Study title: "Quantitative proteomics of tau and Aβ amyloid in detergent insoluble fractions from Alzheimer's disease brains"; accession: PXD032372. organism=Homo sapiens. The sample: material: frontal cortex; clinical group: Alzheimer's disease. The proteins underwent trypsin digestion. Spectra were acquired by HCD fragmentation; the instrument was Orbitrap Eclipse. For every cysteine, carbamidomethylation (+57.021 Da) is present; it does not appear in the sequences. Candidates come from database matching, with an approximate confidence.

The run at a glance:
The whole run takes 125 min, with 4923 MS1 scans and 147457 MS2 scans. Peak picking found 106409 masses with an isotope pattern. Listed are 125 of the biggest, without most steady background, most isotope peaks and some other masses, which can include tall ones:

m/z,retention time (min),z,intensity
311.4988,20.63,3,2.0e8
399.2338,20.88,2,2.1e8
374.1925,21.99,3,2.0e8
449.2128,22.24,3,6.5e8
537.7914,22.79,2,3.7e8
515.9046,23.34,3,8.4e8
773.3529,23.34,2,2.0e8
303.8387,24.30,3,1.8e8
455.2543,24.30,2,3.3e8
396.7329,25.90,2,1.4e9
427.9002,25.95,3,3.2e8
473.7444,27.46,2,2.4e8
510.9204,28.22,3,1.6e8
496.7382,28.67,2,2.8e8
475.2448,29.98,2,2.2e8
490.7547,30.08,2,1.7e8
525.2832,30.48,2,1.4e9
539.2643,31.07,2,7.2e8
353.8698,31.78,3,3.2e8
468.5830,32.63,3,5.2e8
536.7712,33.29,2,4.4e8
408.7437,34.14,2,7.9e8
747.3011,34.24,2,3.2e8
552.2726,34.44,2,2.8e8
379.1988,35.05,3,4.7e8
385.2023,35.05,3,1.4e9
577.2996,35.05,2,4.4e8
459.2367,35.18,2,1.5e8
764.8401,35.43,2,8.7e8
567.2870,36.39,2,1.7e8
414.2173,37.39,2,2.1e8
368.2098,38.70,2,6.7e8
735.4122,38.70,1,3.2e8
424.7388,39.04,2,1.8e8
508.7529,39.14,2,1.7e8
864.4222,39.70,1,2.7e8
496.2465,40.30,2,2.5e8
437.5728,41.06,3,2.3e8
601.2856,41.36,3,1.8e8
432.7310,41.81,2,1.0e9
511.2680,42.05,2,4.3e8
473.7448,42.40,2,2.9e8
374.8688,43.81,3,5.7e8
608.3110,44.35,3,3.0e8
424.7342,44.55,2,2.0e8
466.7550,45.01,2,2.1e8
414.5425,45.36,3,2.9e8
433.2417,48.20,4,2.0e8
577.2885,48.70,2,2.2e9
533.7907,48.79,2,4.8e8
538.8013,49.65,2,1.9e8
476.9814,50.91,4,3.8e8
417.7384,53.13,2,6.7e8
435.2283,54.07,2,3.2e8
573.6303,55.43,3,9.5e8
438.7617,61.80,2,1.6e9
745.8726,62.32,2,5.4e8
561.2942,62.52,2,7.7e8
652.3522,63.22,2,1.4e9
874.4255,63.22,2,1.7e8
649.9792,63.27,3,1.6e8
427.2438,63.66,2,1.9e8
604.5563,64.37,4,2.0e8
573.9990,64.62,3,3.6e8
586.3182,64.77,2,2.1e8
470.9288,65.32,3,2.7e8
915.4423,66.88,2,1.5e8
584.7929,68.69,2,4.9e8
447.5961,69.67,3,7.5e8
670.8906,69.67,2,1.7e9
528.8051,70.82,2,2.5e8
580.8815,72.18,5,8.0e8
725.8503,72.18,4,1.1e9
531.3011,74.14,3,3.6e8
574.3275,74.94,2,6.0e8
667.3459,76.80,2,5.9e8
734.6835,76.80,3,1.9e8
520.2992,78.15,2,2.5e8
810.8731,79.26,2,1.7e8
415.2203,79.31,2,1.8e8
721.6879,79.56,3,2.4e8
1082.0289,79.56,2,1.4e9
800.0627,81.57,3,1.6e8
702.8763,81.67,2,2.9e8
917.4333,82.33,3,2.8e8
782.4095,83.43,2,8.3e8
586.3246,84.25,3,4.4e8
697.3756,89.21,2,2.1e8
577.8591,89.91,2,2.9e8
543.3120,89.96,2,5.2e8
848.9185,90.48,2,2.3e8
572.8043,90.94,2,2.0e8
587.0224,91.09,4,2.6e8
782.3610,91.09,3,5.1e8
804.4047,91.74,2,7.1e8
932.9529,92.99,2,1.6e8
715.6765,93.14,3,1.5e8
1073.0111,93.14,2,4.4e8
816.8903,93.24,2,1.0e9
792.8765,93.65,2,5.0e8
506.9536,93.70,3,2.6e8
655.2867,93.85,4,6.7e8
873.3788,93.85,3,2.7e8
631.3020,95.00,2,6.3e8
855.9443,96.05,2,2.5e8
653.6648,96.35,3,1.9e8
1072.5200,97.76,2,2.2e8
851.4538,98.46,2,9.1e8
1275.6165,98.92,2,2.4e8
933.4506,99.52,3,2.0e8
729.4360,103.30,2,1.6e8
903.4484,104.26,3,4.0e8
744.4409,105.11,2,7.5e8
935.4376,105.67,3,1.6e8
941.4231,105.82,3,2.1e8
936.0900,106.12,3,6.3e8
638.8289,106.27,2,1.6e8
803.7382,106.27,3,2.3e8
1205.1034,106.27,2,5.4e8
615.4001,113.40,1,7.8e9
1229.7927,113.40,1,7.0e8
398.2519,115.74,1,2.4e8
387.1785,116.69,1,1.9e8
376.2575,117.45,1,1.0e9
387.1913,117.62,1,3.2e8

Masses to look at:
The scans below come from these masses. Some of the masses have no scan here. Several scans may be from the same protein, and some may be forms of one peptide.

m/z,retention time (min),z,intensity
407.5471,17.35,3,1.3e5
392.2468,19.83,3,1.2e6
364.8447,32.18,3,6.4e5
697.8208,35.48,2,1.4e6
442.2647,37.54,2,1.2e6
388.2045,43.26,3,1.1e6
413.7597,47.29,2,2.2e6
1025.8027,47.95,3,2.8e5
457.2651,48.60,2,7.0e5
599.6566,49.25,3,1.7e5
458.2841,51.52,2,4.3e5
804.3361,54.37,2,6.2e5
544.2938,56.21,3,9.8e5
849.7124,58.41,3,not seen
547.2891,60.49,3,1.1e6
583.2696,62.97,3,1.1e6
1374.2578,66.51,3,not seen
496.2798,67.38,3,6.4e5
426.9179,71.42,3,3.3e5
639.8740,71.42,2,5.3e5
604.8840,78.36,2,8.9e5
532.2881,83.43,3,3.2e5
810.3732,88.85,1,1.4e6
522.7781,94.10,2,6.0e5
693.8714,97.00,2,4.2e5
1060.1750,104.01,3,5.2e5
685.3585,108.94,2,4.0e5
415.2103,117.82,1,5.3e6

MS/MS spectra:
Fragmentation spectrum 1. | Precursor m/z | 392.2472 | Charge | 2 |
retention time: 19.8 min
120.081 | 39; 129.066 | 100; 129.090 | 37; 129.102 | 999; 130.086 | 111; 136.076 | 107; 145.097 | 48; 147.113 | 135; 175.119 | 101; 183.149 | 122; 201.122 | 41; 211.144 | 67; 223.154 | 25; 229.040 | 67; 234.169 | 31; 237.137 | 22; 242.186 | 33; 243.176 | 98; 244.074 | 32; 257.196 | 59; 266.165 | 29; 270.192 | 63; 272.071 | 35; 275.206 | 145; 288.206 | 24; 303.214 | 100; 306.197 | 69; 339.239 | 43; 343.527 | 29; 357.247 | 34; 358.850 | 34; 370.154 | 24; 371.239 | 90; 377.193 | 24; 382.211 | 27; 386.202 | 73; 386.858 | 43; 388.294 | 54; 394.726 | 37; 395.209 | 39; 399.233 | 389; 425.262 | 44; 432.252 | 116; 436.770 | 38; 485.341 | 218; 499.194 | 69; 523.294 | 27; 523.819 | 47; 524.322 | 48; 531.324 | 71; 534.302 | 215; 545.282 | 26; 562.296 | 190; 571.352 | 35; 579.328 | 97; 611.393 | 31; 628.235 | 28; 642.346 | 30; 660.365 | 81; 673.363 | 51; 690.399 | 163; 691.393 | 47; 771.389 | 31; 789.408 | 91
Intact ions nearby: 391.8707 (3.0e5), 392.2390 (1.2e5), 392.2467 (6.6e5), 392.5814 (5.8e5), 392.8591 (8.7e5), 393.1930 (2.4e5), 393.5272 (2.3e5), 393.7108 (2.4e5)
Ions assigned: no ion series assigned
Sequences that fit: no peptide assigned

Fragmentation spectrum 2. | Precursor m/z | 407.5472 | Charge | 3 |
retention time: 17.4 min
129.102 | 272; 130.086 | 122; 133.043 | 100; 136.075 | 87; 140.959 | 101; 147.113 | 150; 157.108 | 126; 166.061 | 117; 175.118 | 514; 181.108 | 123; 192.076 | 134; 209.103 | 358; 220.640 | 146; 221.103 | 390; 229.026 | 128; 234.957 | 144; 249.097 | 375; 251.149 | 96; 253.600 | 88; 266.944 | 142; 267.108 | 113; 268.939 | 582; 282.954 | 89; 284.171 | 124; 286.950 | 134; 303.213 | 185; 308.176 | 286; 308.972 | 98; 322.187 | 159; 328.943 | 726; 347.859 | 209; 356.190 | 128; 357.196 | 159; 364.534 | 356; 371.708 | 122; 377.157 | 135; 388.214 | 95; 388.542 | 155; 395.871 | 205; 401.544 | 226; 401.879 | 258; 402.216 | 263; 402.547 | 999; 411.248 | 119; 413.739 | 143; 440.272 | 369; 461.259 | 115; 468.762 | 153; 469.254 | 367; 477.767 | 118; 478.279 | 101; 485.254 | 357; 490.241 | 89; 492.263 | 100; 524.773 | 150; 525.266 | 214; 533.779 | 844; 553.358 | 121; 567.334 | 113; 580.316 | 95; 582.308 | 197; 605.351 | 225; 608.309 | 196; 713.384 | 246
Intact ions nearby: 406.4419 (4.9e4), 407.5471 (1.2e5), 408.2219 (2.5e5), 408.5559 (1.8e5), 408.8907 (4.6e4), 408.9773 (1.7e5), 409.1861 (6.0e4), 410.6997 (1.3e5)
Ions assigned:
- 175.118: y1 +R
- 303.213: y2 +K
- 440.272: y3 +H
- 220.640: y3 2+
- 553.358: y4 +I
- 713.384: y5 +C
- 357.196: y5 2+
- 413.739: y6 2+ +I
- 477.767: y7 2+ +Q
- 364.534: y8 3+ +H
- 267.108: b2 +EH
- 157.108: y1-H2O
- 469.254: y7-NH3 2+
- 249.097: b2-H2O
- 377.157: b3-H2O
- 490.241: b4-H2O
- 401.544: prec-H2O 3+
- 133.043: immonium C(cam)
- 401.879: prec-H2O 3+ 13C
- 402.216: prec-H2O 3+ 13C2
Sequences that fit:
  EHQICIHKR: 99%

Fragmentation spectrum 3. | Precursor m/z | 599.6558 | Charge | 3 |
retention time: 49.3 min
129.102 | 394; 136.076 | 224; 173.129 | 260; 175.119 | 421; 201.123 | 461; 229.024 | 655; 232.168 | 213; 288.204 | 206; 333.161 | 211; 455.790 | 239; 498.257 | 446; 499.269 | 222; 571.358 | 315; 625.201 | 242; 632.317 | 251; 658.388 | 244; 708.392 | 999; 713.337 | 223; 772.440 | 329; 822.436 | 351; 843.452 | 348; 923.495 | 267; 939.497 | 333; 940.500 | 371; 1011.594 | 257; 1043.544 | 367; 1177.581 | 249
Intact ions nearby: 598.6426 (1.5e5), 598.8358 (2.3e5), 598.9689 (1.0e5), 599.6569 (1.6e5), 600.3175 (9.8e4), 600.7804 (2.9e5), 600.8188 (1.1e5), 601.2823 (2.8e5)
Ions assigned:
- 175.119: y1 +R
- 498.257: y3 +WH
- 708.392: y5 +PI
- 822.436: y6 +N
- 923.495: y7 +T
- 571.358: b5
- 658.388: b6 +S
- 772.440: b7 +N
Sequences that fit:
  RSTIISNTTNPIWHR selected as M+1: 99%

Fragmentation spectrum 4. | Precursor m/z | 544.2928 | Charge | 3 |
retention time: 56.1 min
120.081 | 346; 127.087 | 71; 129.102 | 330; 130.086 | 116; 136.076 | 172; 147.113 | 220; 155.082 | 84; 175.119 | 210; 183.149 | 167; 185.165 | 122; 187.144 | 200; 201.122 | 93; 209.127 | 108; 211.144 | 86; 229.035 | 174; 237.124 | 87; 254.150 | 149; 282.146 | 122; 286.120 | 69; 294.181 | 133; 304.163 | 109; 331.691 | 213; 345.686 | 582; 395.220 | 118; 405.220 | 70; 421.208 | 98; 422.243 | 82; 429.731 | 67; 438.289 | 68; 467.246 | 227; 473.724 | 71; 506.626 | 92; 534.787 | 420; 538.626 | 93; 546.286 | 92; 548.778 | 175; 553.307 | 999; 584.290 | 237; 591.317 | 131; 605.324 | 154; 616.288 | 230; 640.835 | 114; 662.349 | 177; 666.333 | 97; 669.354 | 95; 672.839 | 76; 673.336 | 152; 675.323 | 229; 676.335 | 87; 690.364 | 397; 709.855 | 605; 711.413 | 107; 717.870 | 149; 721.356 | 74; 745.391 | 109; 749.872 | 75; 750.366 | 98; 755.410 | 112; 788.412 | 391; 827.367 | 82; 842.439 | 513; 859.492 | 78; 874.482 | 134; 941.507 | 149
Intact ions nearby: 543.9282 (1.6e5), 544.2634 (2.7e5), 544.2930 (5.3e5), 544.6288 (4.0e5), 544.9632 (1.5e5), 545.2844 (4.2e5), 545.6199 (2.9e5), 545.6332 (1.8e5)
Ions assigned:
- 147.113: y1 +K
- 294.181: y2 +F
- 422.243: y3 +Q
- 755.410: y6 +GYL
- 842.439: y7 +S
- 941.507: y8 +V
- 438.289: b4
- 553.307: b5 +D
- 690.364: b6 +H
- 345.686: b6 2+
- 395.220: b7 2+ +V
- 467.246: b9 2+ +SG
- 548.778: b10 2+ +Y
- 605.324: b11 2+ +L
- 669.354: b12 2+ +Q
- 129.102: y1-H2O
- 130.086: y1-NH3
- 405.220: y3-NH3
- 672.839: y12-NH3 2+
- 127.087: b2-NH3 2+
- 175.119: b3-H2O 2+
- 673.336: b6-NH3
- 429.731: b8-H2O 2+
- 538.626: prec-NH3 3+
- 183.149: int LP-CO
- 211.144: int LP
- 421.208: int SGYL
- 120.081: immonium F
- 136.076: immonium Y
Sequences that fit:
  RLPADHVSGYLQFK: 99%

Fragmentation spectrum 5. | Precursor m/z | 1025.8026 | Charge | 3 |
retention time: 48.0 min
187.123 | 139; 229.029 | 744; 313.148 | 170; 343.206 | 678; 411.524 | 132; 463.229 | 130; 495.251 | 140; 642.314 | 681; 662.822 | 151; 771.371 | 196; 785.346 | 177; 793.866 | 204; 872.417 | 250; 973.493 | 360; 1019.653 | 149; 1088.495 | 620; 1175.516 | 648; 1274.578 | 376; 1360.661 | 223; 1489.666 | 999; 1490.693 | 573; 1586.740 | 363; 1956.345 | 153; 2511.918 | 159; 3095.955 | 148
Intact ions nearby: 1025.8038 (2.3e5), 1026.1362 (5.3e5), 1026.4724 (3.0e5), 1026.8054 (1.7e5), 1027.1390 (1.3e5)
Ions assigned:
- 343.206: y3 +PAR
- 642.314: y6 +PSD
- 771.371: y7 +E
- 872.417: y8 +T
- 1088.495: y10 +SE
- 1175.516: y11 +S
- 1274.578: y12 +V
- 973.493: b9
- 1360.661: b13
- 1489.666: b14 +E
- 1586.740: b15 +P
- 793.866: b15 2+
- 313.148: y6-NH3 2+
- 785.346: b15-NH3 2+
Sequences that fit:
  RAVSETESLDQGSEPSQVSSETEPSDPAR: 90%

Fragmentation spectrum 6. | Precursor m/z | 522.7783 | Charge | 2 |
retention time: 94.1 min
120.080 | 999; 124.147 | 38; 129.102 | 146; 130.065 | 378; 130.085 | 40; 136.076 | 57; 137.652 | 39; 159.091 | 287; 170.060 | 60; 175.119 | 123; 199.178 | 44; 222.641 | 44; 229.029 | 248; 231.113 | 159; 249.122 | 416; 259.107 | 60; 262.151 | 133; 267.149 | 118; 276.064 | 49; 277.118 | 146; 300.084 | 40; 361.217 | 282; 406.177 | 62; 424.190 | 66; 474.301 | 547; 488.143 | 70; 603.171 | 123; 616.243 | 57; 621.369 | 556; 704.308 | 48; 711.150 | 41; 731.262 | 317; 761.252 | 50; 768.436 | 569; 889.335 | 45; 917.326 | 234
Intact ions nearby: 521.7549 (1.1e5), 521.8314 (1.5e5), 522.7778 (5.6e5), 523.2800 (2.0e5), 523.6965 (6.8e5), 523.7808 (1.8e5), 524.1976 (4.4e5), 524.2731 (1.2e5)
Ions assigned:
- 175.119: y1 +R
- 262.151: y2 +S
- 361.217: y3 +V
- 474.301: y4 +L
- 621.369: y5 +F
- 768.436: y6 +F
- 277.118: b2 +EF
- 424.190: b3 +F
- 259.107: b2-H2O
- 406.177: b3-H2O
- 249.122: a2
- 120.080: immonium F
Sequences that fit:
  EFFFLVSR: 99%

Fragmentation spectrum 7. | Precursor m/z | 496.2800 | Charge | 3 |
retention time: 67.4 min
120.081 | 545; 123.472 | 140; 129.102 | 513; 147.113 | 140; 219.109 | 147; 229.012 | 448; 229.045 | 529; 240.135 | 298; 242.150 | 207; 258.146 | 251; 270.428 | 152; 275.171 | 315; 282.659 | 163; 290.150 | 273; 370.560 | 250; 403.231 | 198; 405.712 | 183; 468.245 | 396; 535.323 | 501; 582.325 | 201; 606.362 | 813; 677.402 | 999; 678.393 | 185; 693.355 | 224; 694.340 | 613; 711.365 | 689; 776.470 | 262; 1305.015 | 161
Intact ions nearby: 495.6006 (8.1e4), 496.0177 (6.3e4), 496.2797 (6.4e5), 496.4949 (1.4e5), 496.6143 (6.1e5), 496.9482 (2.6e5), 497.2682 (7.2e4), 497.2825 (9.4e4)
Ions assigned:
- 147.113: y1 +K
- 275.171: y2 +Q
- 535.323: y4 +FL
- 606.362: y5 +A
- 677.402: y6 +A
- 776.470: y7 +V
- 582.325: b5
- 711.365: b6 +E
- 129.102: y1-H2O
- 258.146: y2-NH3
- 240.135: b2-NH3
- 120.081: b2-H2O 2+
- 468.245: b4-NH3
- 282.659: b5-H2O 2+
- 693.355: b6-H2O
- 694.340: b6-NH3
- 242.150: int LQ
- 290.150: int AAF
- 403.231: int AAFL
Sequences that fit:
  QKIDPEVAAFLQK: 99%

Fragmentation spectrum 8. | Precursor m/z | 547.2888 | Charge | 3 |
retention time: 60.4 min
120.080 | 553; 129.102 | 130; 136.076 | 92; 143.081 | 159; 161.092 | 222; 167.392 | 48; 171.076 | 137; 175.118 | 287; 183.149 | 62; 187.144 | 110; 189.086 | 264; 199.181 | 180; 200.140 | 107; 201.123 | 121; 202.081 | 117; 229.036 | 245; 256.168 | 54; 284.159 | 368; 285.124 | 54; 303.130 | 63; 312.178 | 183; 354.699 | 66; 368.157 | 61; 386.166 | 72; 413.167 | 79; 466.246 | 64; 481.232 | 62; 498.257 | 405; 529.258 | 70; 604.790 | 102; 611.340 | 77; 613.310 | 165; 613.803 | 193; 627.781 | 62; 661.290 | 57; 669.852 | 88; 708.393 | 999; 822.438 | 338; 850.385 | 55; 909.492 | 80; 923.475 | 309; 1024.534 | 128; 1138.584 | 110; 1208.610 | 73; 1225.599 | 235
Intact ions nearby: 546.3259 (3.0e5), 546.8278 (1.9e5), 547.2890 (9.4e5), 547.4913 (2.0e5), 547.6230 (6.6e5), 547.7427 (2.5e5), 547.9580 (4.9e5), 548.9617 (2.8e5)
Ions assigned:
- 175.118: y1 +R
- 312.178: y2 +H
- 498.257: y3 +W
- 611.340: y4 +I
- 708.393: y5 +P
- 354.699: y5 2+
- 822.438: y6 +N
- 923.475: y7 +T
- 1024.534: y8 +T
- 1138.584: y9 +N
- 1225.599: y10 +S
- 613.310: y10 2+
- 669.852: y11 2+ +I
- 189.086: b2 +ST
- 481.232: y3-NH3
- 604.790: y10-NH3 2+
- 171.076: b2-H2O
- 284.159: b3-H2O
- 161.092: a2
- 201.123: int IS
- 202.081: int SN
- 303.130: int SNT
Sequences that fit:
  STIISNTTNPIWHR: 99%

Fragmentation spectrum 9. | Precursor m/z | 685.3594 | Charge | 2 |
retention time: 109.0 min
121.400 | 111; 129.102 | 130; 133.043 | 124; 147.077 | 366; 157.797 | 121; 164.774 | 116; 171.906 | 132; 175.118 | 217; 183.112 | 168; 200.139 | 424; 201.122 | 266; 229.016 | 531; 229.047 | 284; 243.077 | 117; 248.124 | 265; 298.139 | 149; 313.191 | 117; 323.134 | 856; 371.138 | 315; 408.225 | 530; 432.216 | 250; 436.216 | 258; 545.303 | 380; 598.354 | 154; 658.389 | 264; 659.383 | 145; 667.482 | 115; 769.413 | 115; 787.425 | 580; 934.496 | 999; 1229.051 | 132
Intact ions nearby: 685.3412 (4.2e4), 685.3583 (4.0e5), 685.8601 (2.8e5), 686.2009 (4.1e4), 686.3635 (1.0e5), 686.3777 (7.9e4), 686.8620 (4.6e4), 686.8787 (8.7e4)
Ions assigned:
- 175.118: y1 +R
- 432.216: y3 +QE
- 545.303: y4 +L
- 658.389: y5 +I
- 787.425: y6 +E
- 934.496: y7 +F
- 323.134: b3 +[Gln->pyro-Glu]-QPN
- 436.216: b4 +I
- 769.413: y6-H2O
- 408.225: a4
Sequences that fit:
  [Gln->pyro-Glu]-QPNIFEILQER: 99%

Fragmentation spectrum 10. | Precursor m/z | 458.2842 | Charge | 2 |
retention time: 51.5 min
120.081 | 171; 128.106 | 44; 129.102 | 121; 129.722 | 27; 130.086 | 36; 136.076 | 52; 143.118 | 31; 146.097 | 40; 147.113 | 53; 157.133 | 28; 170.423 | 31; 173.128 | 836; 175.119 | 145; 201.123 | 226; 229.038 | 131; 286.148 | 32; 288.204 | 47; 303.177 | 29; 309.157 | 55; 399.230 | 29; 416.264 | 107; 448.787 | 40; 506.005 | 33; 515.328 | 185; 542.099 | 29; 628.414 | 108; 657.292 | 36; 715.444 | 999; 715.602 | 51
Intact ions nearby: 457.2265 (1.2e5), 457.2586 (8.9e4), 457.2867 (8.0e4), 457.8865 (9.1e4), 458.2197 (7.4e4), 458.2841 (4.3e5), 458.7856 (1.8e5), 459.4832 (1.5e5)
Ions assigned:
- 175.119: y1 +R
- 303.177: y2 +Q
- 416.264: y3 +L
- 515.328: y4 +V
- 628.414: y5 +L
- 715.444: y6 +S
- 201.123: b2 +TV
- 286.148: y2-NH3
- 399.230: y3-NH3
- 173.128: a2
Sequences that fit:
  TVSLVLQR: 99%

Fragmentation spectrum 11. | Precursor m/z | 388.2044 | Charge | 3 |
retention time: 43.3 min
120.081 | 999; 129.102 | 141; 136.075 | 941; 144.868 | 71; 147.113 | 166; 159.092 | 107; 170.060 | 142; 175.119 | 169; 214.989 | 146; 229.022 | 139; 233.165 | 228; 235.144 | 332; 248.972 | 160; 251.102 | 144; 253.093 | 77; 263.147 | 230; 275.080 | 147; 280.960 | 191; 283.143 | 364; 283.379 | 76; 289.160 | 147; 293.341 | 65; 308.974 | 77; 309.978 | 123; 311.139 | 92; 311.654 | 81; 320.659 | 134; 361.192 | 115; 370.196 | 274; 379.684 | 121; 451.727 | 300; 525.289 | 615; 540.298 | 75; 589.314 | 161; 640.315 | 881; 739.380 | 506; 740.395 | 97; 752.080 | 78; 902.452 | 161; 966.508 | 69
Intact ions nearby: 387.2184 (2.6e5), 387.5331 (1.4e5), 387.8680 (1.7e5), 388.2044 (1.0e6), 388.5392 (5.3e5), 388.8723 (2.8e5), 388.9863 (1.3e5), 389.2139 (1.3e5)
Ions assigned:
- 175.119: y1 +R
- 289.160: y2 +N
- 525.289: y4 +HV
- 263.147: y4 2+
- 640.315: y5 +D
- 320.659: y5 2+
- 739.380: y6 +V
- 370.196: y6 2+
- 902.452: y7 +Y
- 451.727: y7 2+
- 311.654: y5-H2O 2+
- 361.192: y6-H2O 2+
- 233.165: a2
- 253.093: int DH
- 283.143: int FY-CO
- 311.139: int FY
- 120.081: immonium F
- 136.075: immonium Y
Sequences that fit:
  IFYVDHVNR: 99%

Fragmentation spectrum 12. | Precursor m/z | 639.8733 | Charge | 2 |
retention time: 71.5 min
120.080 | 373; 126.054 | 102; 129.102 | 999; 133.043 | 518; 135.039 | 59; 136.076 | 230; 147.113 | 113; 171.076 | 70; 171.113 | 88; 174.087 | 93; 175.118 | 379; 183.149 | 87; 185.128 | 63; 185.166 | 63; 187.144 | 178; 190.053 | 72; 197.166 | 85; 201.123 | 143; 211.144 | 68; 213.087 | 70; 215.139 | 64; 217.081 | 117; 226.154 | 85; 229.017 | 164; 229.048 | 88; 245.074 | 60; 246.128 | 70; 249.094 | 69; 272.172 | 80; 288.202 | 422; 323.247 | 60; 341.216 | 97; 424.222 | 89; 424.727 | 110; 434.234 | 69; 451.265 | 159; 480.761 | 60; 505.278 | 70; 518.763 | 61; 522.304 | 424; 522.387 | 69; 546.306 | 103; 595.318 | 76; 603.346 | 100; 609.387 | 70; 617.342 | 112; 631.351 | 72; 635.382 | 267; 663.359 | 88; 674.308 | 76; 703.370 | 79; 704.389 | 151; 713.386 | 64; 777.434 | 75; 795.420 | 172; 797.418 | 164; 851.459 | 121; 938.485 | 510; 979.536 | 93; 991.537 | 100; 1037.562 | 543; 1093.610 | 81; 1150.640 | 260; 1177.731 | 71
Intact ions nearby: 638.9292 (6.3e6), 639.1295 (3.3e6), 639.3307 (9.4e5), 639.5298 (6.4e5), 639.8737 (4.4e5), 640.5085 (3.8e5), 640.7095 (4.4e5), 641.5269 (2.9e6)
Ions assigned:
- 175.118: y1 +R
- 288.202: y2 +L
- 603.346: y5 +LSD
- 704.389: y6 +T
- 851.459: y7 +F
- 938.485: y8 +S
- 1037.562: y9 +V
- 1150.640: y10 +L
- 991.537: b9
- 323.247: b3-H2O
- 631.351: prec-NH3 2+
- 120.080: immonium F
Sequences that fit:
  KLVSFTLSDLR: 99%
Probable co-eluting peptide: NSKPVHTTILNPHIHLMGDESACIAYIR [z=5] - y3 451.265, y4 522.304, y5 635.382, b6 663.359, y6 795.420

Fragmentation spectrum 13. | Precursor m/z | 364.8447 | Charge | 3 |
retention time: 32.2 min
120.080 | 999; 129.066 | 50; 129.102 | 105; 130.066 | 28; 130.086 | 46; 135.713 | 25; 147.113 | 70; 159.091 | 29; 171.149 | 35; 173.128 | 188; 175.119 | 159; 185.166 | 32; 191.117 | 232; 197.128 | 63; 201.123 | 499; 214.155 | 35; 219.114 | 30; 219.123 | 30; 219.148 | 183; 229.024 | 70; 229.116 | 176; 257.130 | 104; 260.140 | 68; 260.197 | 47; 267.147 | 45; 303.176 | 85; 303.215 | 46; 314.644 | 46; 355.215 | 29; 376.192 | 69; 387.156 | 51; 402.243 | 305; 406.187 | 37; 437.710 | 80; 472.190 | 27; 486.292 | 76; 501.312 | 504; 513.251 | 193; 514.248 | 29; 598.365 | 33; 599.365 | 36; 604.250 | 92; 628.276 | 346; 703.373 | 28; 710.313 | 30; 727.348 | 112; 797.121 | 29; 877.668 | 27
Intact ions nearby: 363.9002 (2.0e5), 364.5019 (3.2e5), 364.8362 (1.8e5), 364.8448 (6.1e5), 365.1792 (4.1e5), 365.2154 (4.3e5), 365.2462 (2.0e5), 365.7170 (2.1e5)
Ions assigned:
- 175.119: y1 +R
- 376.192: y3 +NS
- 513.251: y4 +H
- 257.130: y4 2+
- 628.276: y5 +D
- 314.644: y5 2+
- 727.348: y6 +V
- 437.710: y7 2+ +F
- 219.114: b2 +AF
- 710.313: y6-NH3
- 191.117: a2
- 120.080: immonium F
Sequences that fit:
  AFFVDHNSR: 99%

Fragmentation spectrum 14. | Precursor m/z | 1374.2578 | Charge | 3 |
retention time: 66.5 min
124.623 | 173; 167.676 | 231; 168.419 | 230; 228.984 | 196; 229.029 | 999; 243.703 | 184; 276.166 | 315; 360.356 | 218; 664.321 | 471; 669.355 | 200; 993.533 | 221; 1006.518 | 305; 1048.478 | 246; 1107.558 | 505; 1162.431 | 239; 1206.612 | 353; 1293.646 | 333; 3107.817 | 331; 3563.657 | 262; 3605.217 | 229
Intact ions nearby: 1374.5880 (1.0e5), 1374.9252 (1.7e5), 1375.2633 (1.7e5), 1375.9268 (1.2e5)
Ions assigned:
- 276.166: y2 +TR
- 664.321: y6
- 1006.518: y9 +TQL
- 1107.558: y10 +T
- 1206.612: y11 +V
- 1293.646: y12 +S
- 1048.478: b10
Sequences that fit:
  TESVSEASTRPEGESDLECADSSCNESVTTQLSSVDTR: 60%

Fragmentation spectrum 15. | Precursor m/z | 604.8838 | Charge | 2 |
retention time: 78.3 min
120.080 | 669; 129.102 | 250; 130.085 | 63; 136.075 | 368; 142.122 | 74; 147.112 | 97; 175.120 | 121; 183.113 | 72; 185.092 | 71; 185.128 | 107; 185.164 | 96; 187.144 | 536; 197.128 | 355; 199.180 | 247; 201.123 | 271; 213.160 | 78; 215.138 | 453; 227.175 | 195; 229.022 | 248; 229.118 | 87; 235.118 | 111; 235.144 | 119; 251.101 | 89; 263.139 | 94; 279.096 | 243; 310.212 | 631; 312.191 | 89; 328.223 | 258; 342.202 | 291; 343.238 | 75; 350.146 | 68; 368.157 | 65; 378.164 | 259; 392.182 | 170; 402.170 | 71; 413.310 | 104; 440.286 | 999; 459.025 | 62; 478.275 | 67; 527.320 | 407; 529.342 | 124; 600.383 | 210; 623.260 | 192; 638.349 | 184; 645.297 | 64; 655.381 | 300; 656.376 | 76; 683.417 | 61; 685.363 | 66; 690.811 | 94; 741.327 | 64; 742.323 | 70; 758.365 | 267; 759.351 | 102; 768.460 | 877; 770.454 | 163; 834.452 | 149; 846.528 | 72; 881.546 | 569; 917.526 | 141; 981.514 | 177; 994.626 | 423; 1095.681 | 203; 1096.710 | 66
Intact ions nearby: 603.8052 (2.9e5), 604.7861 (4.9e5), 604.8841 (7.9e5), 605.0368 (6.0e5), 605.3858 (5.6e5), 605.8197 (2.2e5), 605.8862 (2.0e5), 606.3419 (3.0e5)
Ions assigned:
- 147.112: y1 +K
- 343.238: y3 +PV
- 440.286: y4 +P
- 527.320: y5 +S
- 655.381: y6 +Q
- 768.460: y7 +L
- 881.546: y8 +L
- 994.626: y9 +L
- 1095.681: y10 +T
- 215.138: b2 +IT
- 328.223: b3 +L
- 129.102: y1-H2O
- 130.085: y1-NH3
- 638.349: y6-NH3
- 197.128: b2-H2O
- 310.212: b3-H2O
- 187.144: a2
- 185.092: int SP
- 199.180: int LL-CO
- 227.175: int LL
Sequences that fit:
  ITLLLQSPPVK: 99%
Probable co-eluting peptide: EVFSM[Oxidation]AGVVVR [z=2] - y1 175.120, b2 229.118, y5 529.342, y6 600.383, y8 834.452, y9 981.514

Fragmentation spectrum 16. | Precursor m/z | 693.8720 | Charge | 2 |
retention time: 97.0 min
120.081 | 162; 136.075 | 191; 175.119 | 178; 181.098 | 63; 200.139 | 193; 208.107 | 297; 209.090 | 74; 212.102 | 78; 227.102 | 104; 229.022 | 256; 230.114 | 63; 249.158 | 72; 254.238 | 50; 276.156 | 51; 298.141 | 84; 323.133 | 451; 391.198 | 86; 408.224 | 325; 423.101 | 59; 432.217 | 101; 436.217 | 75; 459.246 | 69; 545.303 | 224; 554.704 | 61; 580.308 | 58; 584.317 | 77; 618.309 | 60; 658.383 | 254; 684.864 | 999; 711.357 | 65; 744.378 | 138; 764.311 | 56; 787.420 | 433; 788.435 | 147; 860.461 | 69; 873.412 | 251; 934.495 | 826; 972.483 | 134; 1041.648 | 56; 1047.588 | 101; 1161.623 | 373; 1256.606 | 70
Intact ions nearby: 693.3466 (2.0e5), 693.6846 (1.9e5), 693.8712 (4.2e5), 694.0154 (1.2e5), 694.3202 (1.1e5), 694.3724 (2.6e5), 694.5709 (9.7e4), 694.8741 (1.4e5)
Compared with scan 9, the neutral mass is about 17.03 Da heavier. Shared peaks include that scan's y1, y3, y4, y5, y6 and y7.
Ions assigned:
- 175.119: y1 +R
- 432.217: y3 +QE
- 545.303: y4 +L
- 658.383: y5 +I
- 787.420: y6 +E
- 934.495: y7 +F
- 1047.588: y8 +I
- 1161.623: y9 +N
- 459.246: y7-NH3 2+
- 208.107: b2-H2O
- 209.090: b2-NH3
- 323.133: b3-NH3
- 436.217: b4-NH3
- 684.864: prec-H2O 2+
- 212.102: int PN
- 120.081: immonium F
Sequences that fit:
  QPNIFEILQER: 99%

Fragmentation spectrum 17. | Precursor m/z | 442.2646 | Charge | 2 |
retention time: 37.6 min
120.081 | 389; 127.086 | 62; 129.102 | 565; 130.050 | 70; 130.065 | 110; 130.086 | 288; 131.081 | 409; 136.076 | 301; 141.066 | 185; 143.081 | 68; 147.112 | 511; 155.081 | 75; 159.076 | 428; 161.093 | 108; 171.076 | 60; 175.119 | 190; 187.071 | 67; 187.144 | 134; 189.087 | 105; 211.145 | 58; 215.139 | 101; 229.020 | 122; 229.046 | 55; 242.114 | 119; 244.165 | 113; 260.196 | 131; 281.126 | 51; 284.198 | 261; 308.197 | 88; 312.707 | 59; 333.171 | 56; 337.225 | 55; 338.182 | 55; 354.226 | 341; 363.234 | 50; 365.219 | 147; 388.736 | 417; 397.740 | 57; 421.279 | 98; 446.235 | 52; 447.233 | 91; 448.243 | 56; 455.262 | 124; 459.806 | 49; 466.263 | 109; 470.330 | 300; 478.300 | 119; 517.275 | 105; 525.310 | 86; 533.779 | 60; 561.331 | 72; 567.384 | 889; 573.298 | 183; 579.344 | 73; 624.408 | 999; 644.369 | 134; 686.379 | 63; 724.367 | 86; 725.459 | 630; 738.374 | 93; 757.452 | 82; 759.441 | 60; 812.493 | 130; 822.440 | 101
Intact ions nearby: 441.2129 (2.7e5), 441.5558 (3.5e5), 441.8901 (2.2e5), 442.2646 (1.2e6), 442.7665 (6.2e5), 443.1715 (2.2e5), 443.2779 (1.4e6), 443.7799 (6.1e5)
Ions assigned:
- 147.112: y1 +K
- 260.196: y2 +I
- 470.330: y4 +PL
- 567.384: y5 +P
- 284.198: y5 2+
- 624.408: y6 +G
- 312.707: y6 2+
- 725.459: y7 +T
- 363.234: y7 2+
- 812.493: y8 +S
- 159.076: b2 +AS
- 129.102: y1-H2O
- 130.086: y1-NH3
- 354.226: y7-H2O 2+
- 397.740: y8-H2O 2+
- 141.066: b2-H2O
- 242.114: b3-H2O
- 131.081: a2
- 127.086: int GP-CO
- 155.081: int GP
- 161.093: int ST-CO
- 171.076: int ST-H2O
- 189.087: int ST
- 211.145: int PL
- 308.197: int PPL
- 365.219: int GPPL
- 421.279: int PPLI
Sequences that fit:
  ASTGPPLIK: 99%

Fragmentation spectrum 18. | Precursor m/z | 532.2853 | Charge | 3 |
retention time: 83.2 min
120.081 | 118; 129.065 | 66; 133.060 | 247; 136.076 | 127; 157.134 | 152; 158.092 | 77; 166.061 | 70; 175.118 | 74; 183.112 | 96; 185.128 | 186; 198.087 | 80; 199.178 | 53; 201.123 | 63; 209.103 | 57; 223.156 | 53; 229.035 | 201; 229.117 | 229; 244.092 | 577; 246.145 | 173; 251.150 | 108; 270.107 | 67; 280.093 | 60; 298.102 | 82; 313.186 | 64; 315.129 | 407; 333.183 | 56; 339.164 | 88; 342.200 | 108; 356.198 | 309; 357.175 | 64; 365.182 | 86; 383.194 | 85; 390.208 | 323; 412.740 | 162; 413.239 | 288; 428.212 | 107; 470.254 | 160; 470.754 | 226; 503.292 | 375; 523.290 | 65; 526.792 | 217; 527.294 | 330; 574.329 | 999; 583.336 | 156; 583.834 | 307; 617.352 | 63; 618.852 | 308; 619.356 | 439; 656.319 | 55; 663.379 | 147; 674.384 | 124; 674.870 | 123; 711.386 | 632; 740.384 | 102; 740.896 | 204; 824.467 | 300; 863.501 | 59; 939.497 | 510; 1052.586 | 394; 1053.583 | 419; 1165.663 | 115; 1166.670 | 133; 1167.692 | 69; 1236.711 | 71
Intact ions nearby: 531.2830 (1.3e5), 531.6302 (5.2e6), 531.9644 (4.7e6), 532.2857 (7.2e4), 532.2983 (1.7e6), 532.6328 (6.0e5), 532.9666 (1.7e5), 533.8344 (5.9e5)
Ions assigned:
- 175.118: y1 +R
- 939.497: y7
- 470.254: y7 2+
- 1052.586: y8 +I
- 526.792: y8 2+
- 1165.663: y9 +L
- 583.336: y9 2+
- 740.896: y12 2+ +SNN
- 158.092: y1-NH3
- 574.329: y9-H2O 2+
- 136.076: immonium Y
- 1053.583: y8 13C
- 1166.670: y9 13C
Sequences that fit:
  NSNNLIIKYISCR: 45%
Probable co-eluting peptide: LNQALLDLHALGSAR [z=3] - y3 333.183, y4 390.208, y5 503.292, y7 711.386, y8 824.467

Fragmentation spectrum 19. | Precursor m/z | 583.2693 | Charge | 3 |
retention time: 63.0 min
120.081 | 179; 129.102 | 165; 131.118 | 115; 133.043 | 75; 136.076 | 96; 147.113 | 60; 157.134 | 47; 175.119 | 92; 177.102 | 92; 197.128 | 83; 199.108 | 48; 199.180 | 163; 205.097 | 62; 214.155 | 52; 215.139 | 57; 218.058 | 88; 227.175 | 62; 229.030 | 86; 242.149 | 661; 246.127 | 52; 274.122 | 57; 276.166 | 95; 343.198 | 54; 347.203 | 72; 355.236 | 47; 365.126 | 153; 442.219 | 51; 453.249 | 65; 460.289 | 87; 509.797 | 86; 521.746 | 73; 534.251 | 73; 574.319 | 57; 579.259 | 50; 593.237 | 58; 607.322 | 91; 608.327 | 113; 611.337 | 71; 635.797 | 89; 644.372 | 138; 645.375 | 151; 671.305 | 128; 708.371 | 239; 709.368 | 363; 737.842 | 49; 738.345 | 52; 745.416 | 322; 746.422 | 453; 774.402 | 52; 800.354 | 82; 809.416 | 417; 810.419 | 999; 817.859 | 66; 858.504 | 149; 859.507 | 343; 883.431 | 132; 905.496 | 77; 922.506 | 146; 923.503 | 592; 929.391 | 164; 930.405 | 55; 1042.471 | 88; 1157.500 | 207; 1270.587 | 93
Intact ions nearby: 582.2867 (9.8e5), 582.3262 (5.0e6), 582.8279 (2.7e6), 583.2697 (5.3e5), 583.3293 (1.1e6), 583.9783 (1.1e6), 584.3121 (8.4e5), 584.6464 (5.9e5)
Ions assigned:
- 147.113: y1 +K
- 534.251: y5
- 671.305: y6 +H
- 800.354: y7 +E
- 929.391: y8 +E
- 1042.471: y9 +I
- 521.746: y9 2+
- 1157.500: y10 +D
- 579.259: y10 2+
- 1270.587: y11 +L
- 635.797: y11 2+
- 737.842: y13 2+ +GF
- 817.859: y14 2+ +C
- 274.122: b2 +IC
- 129.102: y1-H2O
- 246.127: a2
- 120.081: immonium F
- 133.043: immonium C(cam)
- 738.345: y13 2+ 13C
Sequences that fit:
  ICGFLDIEEHENSGK: 99%
Probable co-eluting peptide: GAILTTM[Oxidation]LATR [z=2] - y1 175.119, b3 242.149, y2 276.166, y3 347.203, b4 355.236, y4 460.289, y5 607.322, y6 708.371, y7 809.416, y8 922.506

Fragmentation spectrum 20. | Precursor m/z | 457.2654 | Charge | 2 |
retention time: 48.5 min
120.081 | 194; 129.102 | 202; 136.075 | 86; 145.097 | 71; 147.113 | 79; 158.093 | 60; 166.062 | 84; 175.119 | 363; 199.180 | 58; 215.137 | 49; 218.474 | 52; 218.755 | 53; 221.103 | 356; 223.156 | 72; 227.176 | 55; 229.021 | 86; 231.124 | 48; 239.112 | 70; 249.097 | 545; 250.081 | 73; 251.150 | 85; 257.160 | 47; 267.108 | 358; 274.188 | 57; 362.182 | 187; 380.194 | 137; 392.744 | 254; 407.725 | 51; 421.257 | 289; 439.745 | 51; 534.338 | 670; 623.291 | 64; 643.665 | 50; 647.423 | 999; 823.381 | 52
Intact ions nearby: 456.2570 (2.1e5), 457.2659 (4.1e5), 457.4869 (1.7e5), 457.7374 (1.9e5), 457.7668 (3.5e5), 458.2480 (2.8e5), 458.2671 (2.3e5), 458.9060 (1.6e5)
Ions assigned:
- 175.119: y1 +R
- 274.188: y2 +V
- 421.257: y3 +F
- 534.338: y4 +L
- 647.423: y5 +L
- 392.744: y6 2+ +H
- 267.108: b2 +EH
- 380.194: b3 +L
- 158.093: y1-NH3
- 257.160: y2-NH3
- 249.097: b2-H2O
- 362.182: b3-H2O
- 239.112: a2
- 199.180: int LL-CO
- 223.156: int HL-CO
- 227.176: int LL
- 251.150: int HL
- 120.081: immonium F
Sequences that fit:
  EHLLFVR: 99%

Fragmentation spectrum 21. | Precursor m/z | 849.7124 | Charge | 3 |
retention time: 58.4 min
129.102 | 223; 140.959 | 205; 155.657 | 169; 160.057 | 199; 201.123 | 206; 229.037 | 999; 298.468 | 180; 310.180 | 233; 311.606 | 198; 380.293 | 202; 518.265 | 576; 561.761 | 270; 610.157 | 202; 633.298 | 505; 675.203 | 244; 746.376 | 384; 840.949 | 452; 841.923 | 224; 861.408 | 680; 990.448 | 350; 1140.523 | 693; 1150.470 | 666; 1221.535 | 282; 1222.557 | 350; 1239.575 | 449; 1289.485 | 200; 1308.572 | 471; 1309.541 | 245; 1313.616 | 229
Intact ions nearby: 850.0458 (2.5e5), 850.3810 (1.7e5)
Ions assigned:
- 518.265: y5
- 633.298: y6 +D
- 746.376: y7 +L
- 861.408: y8 +D
- 990.448: y9 +E
- 1150.470: y10 +C
- 1221.535: y11 +A
- 1308.572: y12 +S
- 201.123: b2 +SL
- 1140.523: b11
- 1239.575: b12 +V
- 561.761: b11-H2O 2+
Sequences that fit:
  SLLTHGEDGTEVSACEDLDGASQR: 90%

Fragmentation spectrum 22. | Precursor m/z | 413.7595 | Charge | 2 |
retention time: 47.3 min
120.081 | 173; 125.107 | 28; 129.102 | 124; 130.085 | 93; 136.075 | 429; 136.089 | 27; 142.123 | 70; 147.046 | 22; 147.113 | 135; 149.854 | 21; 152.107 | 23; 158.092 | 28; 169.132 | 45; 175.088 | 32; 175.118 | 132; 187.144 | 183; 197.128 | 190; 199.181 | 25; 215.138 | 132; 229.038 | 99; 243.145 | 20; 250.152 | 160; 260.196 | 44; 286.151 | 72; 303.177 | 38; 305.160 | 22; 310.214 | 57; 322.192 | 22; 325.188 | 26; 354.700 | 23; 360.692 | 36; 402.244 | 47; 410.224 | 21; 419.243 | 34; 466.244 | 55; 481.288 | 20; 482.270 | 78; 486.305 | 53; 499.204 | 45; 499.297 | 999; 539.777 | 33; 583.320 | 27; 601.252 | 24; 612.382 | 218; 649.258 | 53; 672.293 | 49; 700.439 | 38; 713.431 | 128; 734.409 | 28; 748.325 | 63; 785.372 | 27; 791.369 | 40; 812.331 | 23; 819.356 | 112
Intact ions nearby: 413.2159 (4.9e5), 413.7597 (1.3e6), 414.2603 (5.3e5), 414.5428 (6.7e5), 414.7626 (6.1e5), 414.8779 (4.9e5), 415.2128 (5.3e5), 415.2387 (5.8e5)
Ions assigned:
- 175.118: y1 +R
- 303.177: y2 +Q
- 402.244: y3 +V
- 499.297: y4 +P
- 250.152: y4 2+
- 612.382: y5 +I
- 713.431: y6 +T
- 215.138: b2 +LT
- 158.092: y1-NH3
- 286.151: y2-NH3
- 481.288: y4-H2O
- 482.270: y4-NH3
- 197.128: b2-H2O
- 310.214: b3-H2O
- 187.144: a2
- 325.188: int PVQ
Sequences that fit:
  LTIPVQR: 99%

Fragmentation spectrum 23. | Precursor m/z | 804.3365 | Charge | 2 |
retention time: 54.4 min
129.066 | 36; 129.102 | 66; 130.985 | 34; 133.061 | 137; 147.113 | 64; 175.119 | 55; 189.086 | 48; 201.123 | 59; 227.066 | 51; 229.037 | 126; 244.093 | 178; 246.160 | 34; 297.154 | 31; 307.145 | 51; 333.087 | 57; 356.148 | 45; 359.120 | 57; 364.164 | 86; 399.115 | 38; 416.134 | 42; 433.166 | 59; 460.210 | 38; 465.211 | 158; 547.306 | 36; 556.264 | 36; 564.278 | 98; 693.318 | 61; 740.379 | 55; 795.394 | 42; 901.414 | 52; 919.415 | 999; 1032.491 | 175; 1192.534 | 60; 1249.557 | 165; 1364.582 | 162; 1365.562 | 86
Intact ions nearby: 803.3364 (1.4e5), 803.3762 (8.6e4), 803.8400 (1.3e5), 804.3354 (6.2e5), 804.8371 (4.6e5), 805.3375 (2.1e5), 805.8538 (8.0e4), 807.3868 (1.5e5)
Ions assigned:
- 147.113: y1 +K
- 307.145: y2 +C
- 364.164: y3 +G
- 465.211: y4 +T
- 564.278: y5 +V
- 693.318: y6 +E
- 919.415: y8 +PE
- 460.210: y8 2+
- 1032.491: y9 +L
- 1192.534: y10 +C
- 1249.557: y11 +G
- 1364.582: y12 +D
- 244.093: b2 +DQ
- 359.120: b3 +D
- 416.134: b4 +G
- 129.102: y1-H2O
- 901.414: y8-H2O
- 227.066: b2-NH3
- 399.115: b4-NH3
- 201.123: int VT
- 333.087: int DGC
Sequences that fit:
  DQDGCLPEEVTGCK: 99%

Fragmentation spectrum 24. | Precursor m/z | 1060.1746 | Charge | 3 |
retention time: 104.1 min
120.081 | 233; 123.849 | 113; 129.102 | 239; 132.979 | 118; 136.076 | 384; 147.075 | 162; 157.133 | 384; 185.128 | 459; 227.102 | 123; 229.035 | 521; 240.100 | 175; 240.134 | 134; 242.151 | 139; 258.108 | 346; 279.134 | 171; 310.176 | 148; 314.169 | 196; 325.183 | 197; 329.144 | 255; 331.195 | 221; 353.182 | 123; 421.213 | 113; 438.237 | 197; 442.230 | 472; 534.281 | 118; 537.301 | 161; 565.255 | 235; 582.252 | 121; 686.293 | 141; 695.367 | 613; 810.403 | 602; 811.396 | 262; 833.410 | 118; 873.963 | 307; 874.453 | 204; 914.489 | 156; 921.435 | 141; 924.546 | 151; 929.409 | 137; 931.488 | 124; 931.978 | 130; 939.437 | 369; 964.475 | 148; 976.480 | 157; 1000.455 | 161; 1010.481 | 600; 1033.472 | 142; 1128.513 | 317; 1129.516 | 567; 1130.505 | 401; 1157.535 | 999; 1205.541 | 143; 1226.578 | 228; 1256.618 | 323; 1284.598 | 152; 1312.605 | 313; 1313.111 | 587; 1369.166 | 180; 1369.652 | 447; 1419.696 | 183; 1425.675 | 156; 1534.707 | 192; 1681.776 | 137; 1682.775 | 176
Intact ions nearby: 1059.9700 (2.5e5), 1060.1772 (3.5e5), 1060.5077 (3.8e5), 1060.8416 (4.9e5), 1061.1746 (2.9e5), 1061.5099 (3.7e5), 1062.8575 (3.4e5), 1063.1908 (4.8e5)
Ions assigned:
- 310.176: y2 +YK
- 438.237: y3 +Q
- 537.301: y4 +V
- 695.367: y6 +GT
- 810.403: y7 +N[Deamidated]
- 939.437: y8 +E
- 1010.481: y9 +A
- 1157.535: y10 +F
- 1256.618: y11 +V
- 1419.696: y12 +Y
- 1534.707: y13 +D
- 1681.776: y14 +F
- 1226.578: y21 2+
- 1312.605: y23 2+ +GD
- 1369.166: y24 2+ +L
- 185.128: b2 +IA
- 314.169: b3 +E
- 442.230: b4 +Q
- 1369.652: b13
- 129.102: y1-H2O
- 421.213: y3-NH3
- 921.435: y8-H2O
- 1313.111: b24-NH3 2+
- 157.133: a2
- 240.100: int EQ-H2O
- 242.151: int QL
- 258.108: int EQ
- 329.144: int AEQ
- 120.081: immonium F
- 136.076: immonium Y
- 1682.775: y14 13C
Sequences that fit:
  IAEQLGDGDEVIEKFDYVFAEN[Deamidated]GTVQYK: 99%

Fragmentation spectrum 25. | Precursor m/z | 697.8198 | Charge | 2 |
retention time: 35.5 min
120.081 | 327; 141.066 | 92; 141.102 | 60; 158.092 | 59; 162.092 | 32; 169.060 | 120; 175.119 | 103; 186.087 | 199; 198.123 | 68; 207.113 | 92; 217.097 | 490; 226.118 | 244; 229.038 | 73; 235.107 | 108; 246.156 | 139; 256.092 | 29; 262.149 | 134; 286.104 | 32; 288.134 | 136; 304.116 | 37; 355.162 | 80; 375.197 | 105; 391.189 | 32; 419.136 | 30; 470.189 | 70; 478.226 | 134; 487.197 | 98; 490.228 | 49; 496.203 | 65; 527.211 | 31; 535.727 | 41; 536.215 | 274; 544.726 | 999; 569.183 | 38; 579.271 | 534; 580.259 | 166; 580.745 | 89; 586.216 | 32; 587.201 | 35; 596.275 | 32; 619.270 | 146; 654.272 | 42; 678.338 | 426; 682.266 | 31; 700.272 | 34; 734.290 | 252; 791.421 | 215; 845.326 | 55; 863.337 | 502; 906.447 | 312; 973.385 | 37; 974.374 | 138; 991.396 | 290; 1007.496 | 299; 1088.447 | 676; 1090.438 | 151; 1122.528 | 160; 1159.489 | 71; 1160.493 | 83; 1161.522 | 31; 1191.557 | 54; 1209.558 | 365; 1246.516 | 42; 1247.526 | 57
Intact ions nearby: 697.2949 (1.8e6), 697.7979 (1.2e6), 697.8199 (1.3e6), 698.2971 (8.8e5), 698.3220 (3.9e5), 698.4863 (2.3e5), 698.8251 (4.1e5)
Ions assigned:
- 175.119: y1 +R
- 262.149: y2 +S
- 391.189: y3 +E
- 478.226: y4 +S
- 579.271: y5 +T
- 678.338: y6 +V
- 791.421: y7 +L
- 906.447: y8 +D
- 1007.496: y9 +T
- 1122.528: y10 +D
- 1209.558: y11 +S
- 186.087: b2 +AN
- 1191.557: y11-H2O
- 596.275: y11-H2O 2+
- 169.060: b2-NH3
- 256.092: b3-NH3
- 586.216: b6-H2O
- 587.201: b6-NH3
- 700.272: b7-NH3
- 158.092: a2
- 419.136: int SDTD
Sequences that fit:
  ANSDTDLVTSESR: 99%
Probable co-eluting peptide: FSAPQEDEDEAR [z=2] - b2 235.107, y2 246.156, y3 375.197, y5 619.270, y6 734.290, y7 863.337, y8 991.396, y9 1088.447, y10 1159.489, y11 1246.516

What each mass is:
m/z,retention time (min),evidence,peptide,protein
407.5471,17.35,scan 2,EHQICIHKR,ATG9A
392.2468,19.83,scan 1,unlabelled,-
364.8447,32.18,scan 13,AFFVDHNSR,HECW2
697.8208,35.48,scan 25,ANSDTDLVTSESR,HECW2
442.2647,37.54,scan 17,ASTGPPLIK,PLEKHA2
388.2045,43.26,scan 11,IFYVDHVNR,HECW2
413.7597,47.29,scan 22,LTIPVQR,HECW2
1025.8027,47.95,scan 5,RAVSETESLDQGSEPSQVSSETEPSDPAR,HECW2
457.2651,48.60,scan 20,EHLLFVR,HECW2
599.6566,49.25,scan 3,RSTIISNTTNPIWHR selected as M+1,HECW2
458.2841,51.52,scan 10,TVSLVLQR,ACBD6
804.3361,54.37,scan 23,DQDGCLPEEVTGCK,ACBD6
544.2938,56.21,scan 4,RLPADHVSGYLQFK,HECW2
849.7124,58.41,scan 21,SLLTHGEDGTEVSACEDLDGASQR,SYT16
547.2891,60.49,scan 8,STIISNTTNPIWHR,HECW2
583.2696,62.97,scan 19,ICGFLDIEEHENSGK,PLEKHA2
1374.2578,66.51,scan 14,TESVSEASTRPEGESDLECADSSCNESVTTQLSSVDTR (uncertain),"HECW2, if the peptide is right"
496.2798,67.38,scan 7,QKIDPEVAAFLQK,PMM1
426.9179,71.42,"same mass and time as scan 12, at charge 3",KLVSFTLSDLR,HECW2
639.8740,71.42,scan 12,KLVSFTLSDLR,HECW2
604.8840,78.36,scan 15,ITLLLQSPPVK,HECW2
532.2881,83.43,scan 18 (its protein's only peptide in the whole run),NSNNLIIKYISCR (only a guess),"PANX1, if the peptide is right (rests on one peptide)"
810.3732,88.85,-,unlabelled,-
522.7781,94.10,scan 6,EFFFLVSR,HECW2
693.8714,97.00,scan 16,QPNIFEILQER,HECW2
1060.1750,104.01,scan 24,IAEQLGDGDEVIEKFDYVFAEN[Deamidated]GTVQYK,PMM1
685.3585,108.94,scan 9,[Gln->pyro-Glu]-QPNIFEILQER,HECW2
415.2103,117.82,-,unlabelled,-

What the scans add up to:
- Scans 3, 4, 5, 6, 8, 9, 11, 12, 13, 15, 16, 20, 22 and 25: 13 peptides of E3 ubiquitin-protein ligase HECW2 (HECW2, Q9P2P5). These scans cover residues 7-13, 46-58, 183-193, 232-246, 281-287, 306-319, 593-621, 823-831, 913-923, 1001-1009, 1091-1101 and 1264-1271 of its 1572 residues. Scan 14 may belong here too.
- Scans 7 and 24: 2 peptides of Phosphomannomutase 1 (PMM1, Q92871). These scans cover residues 29-41 and 59-86 of its 262 residues.
- Scans 10 and 23: 2 peptides of Acyl-CoA-binding domain-containing protein 6 (ACBD6, Q9BR61). These scans cover residues 255-276 of its 282 residues.
- Scans 17 and 19: 2 peptides of Pleckstrin homology domain-containing family A member 2 (PLEKHA2, Q9HB19). These scans cover residues 10-24 and 193-201 of its 425 residues.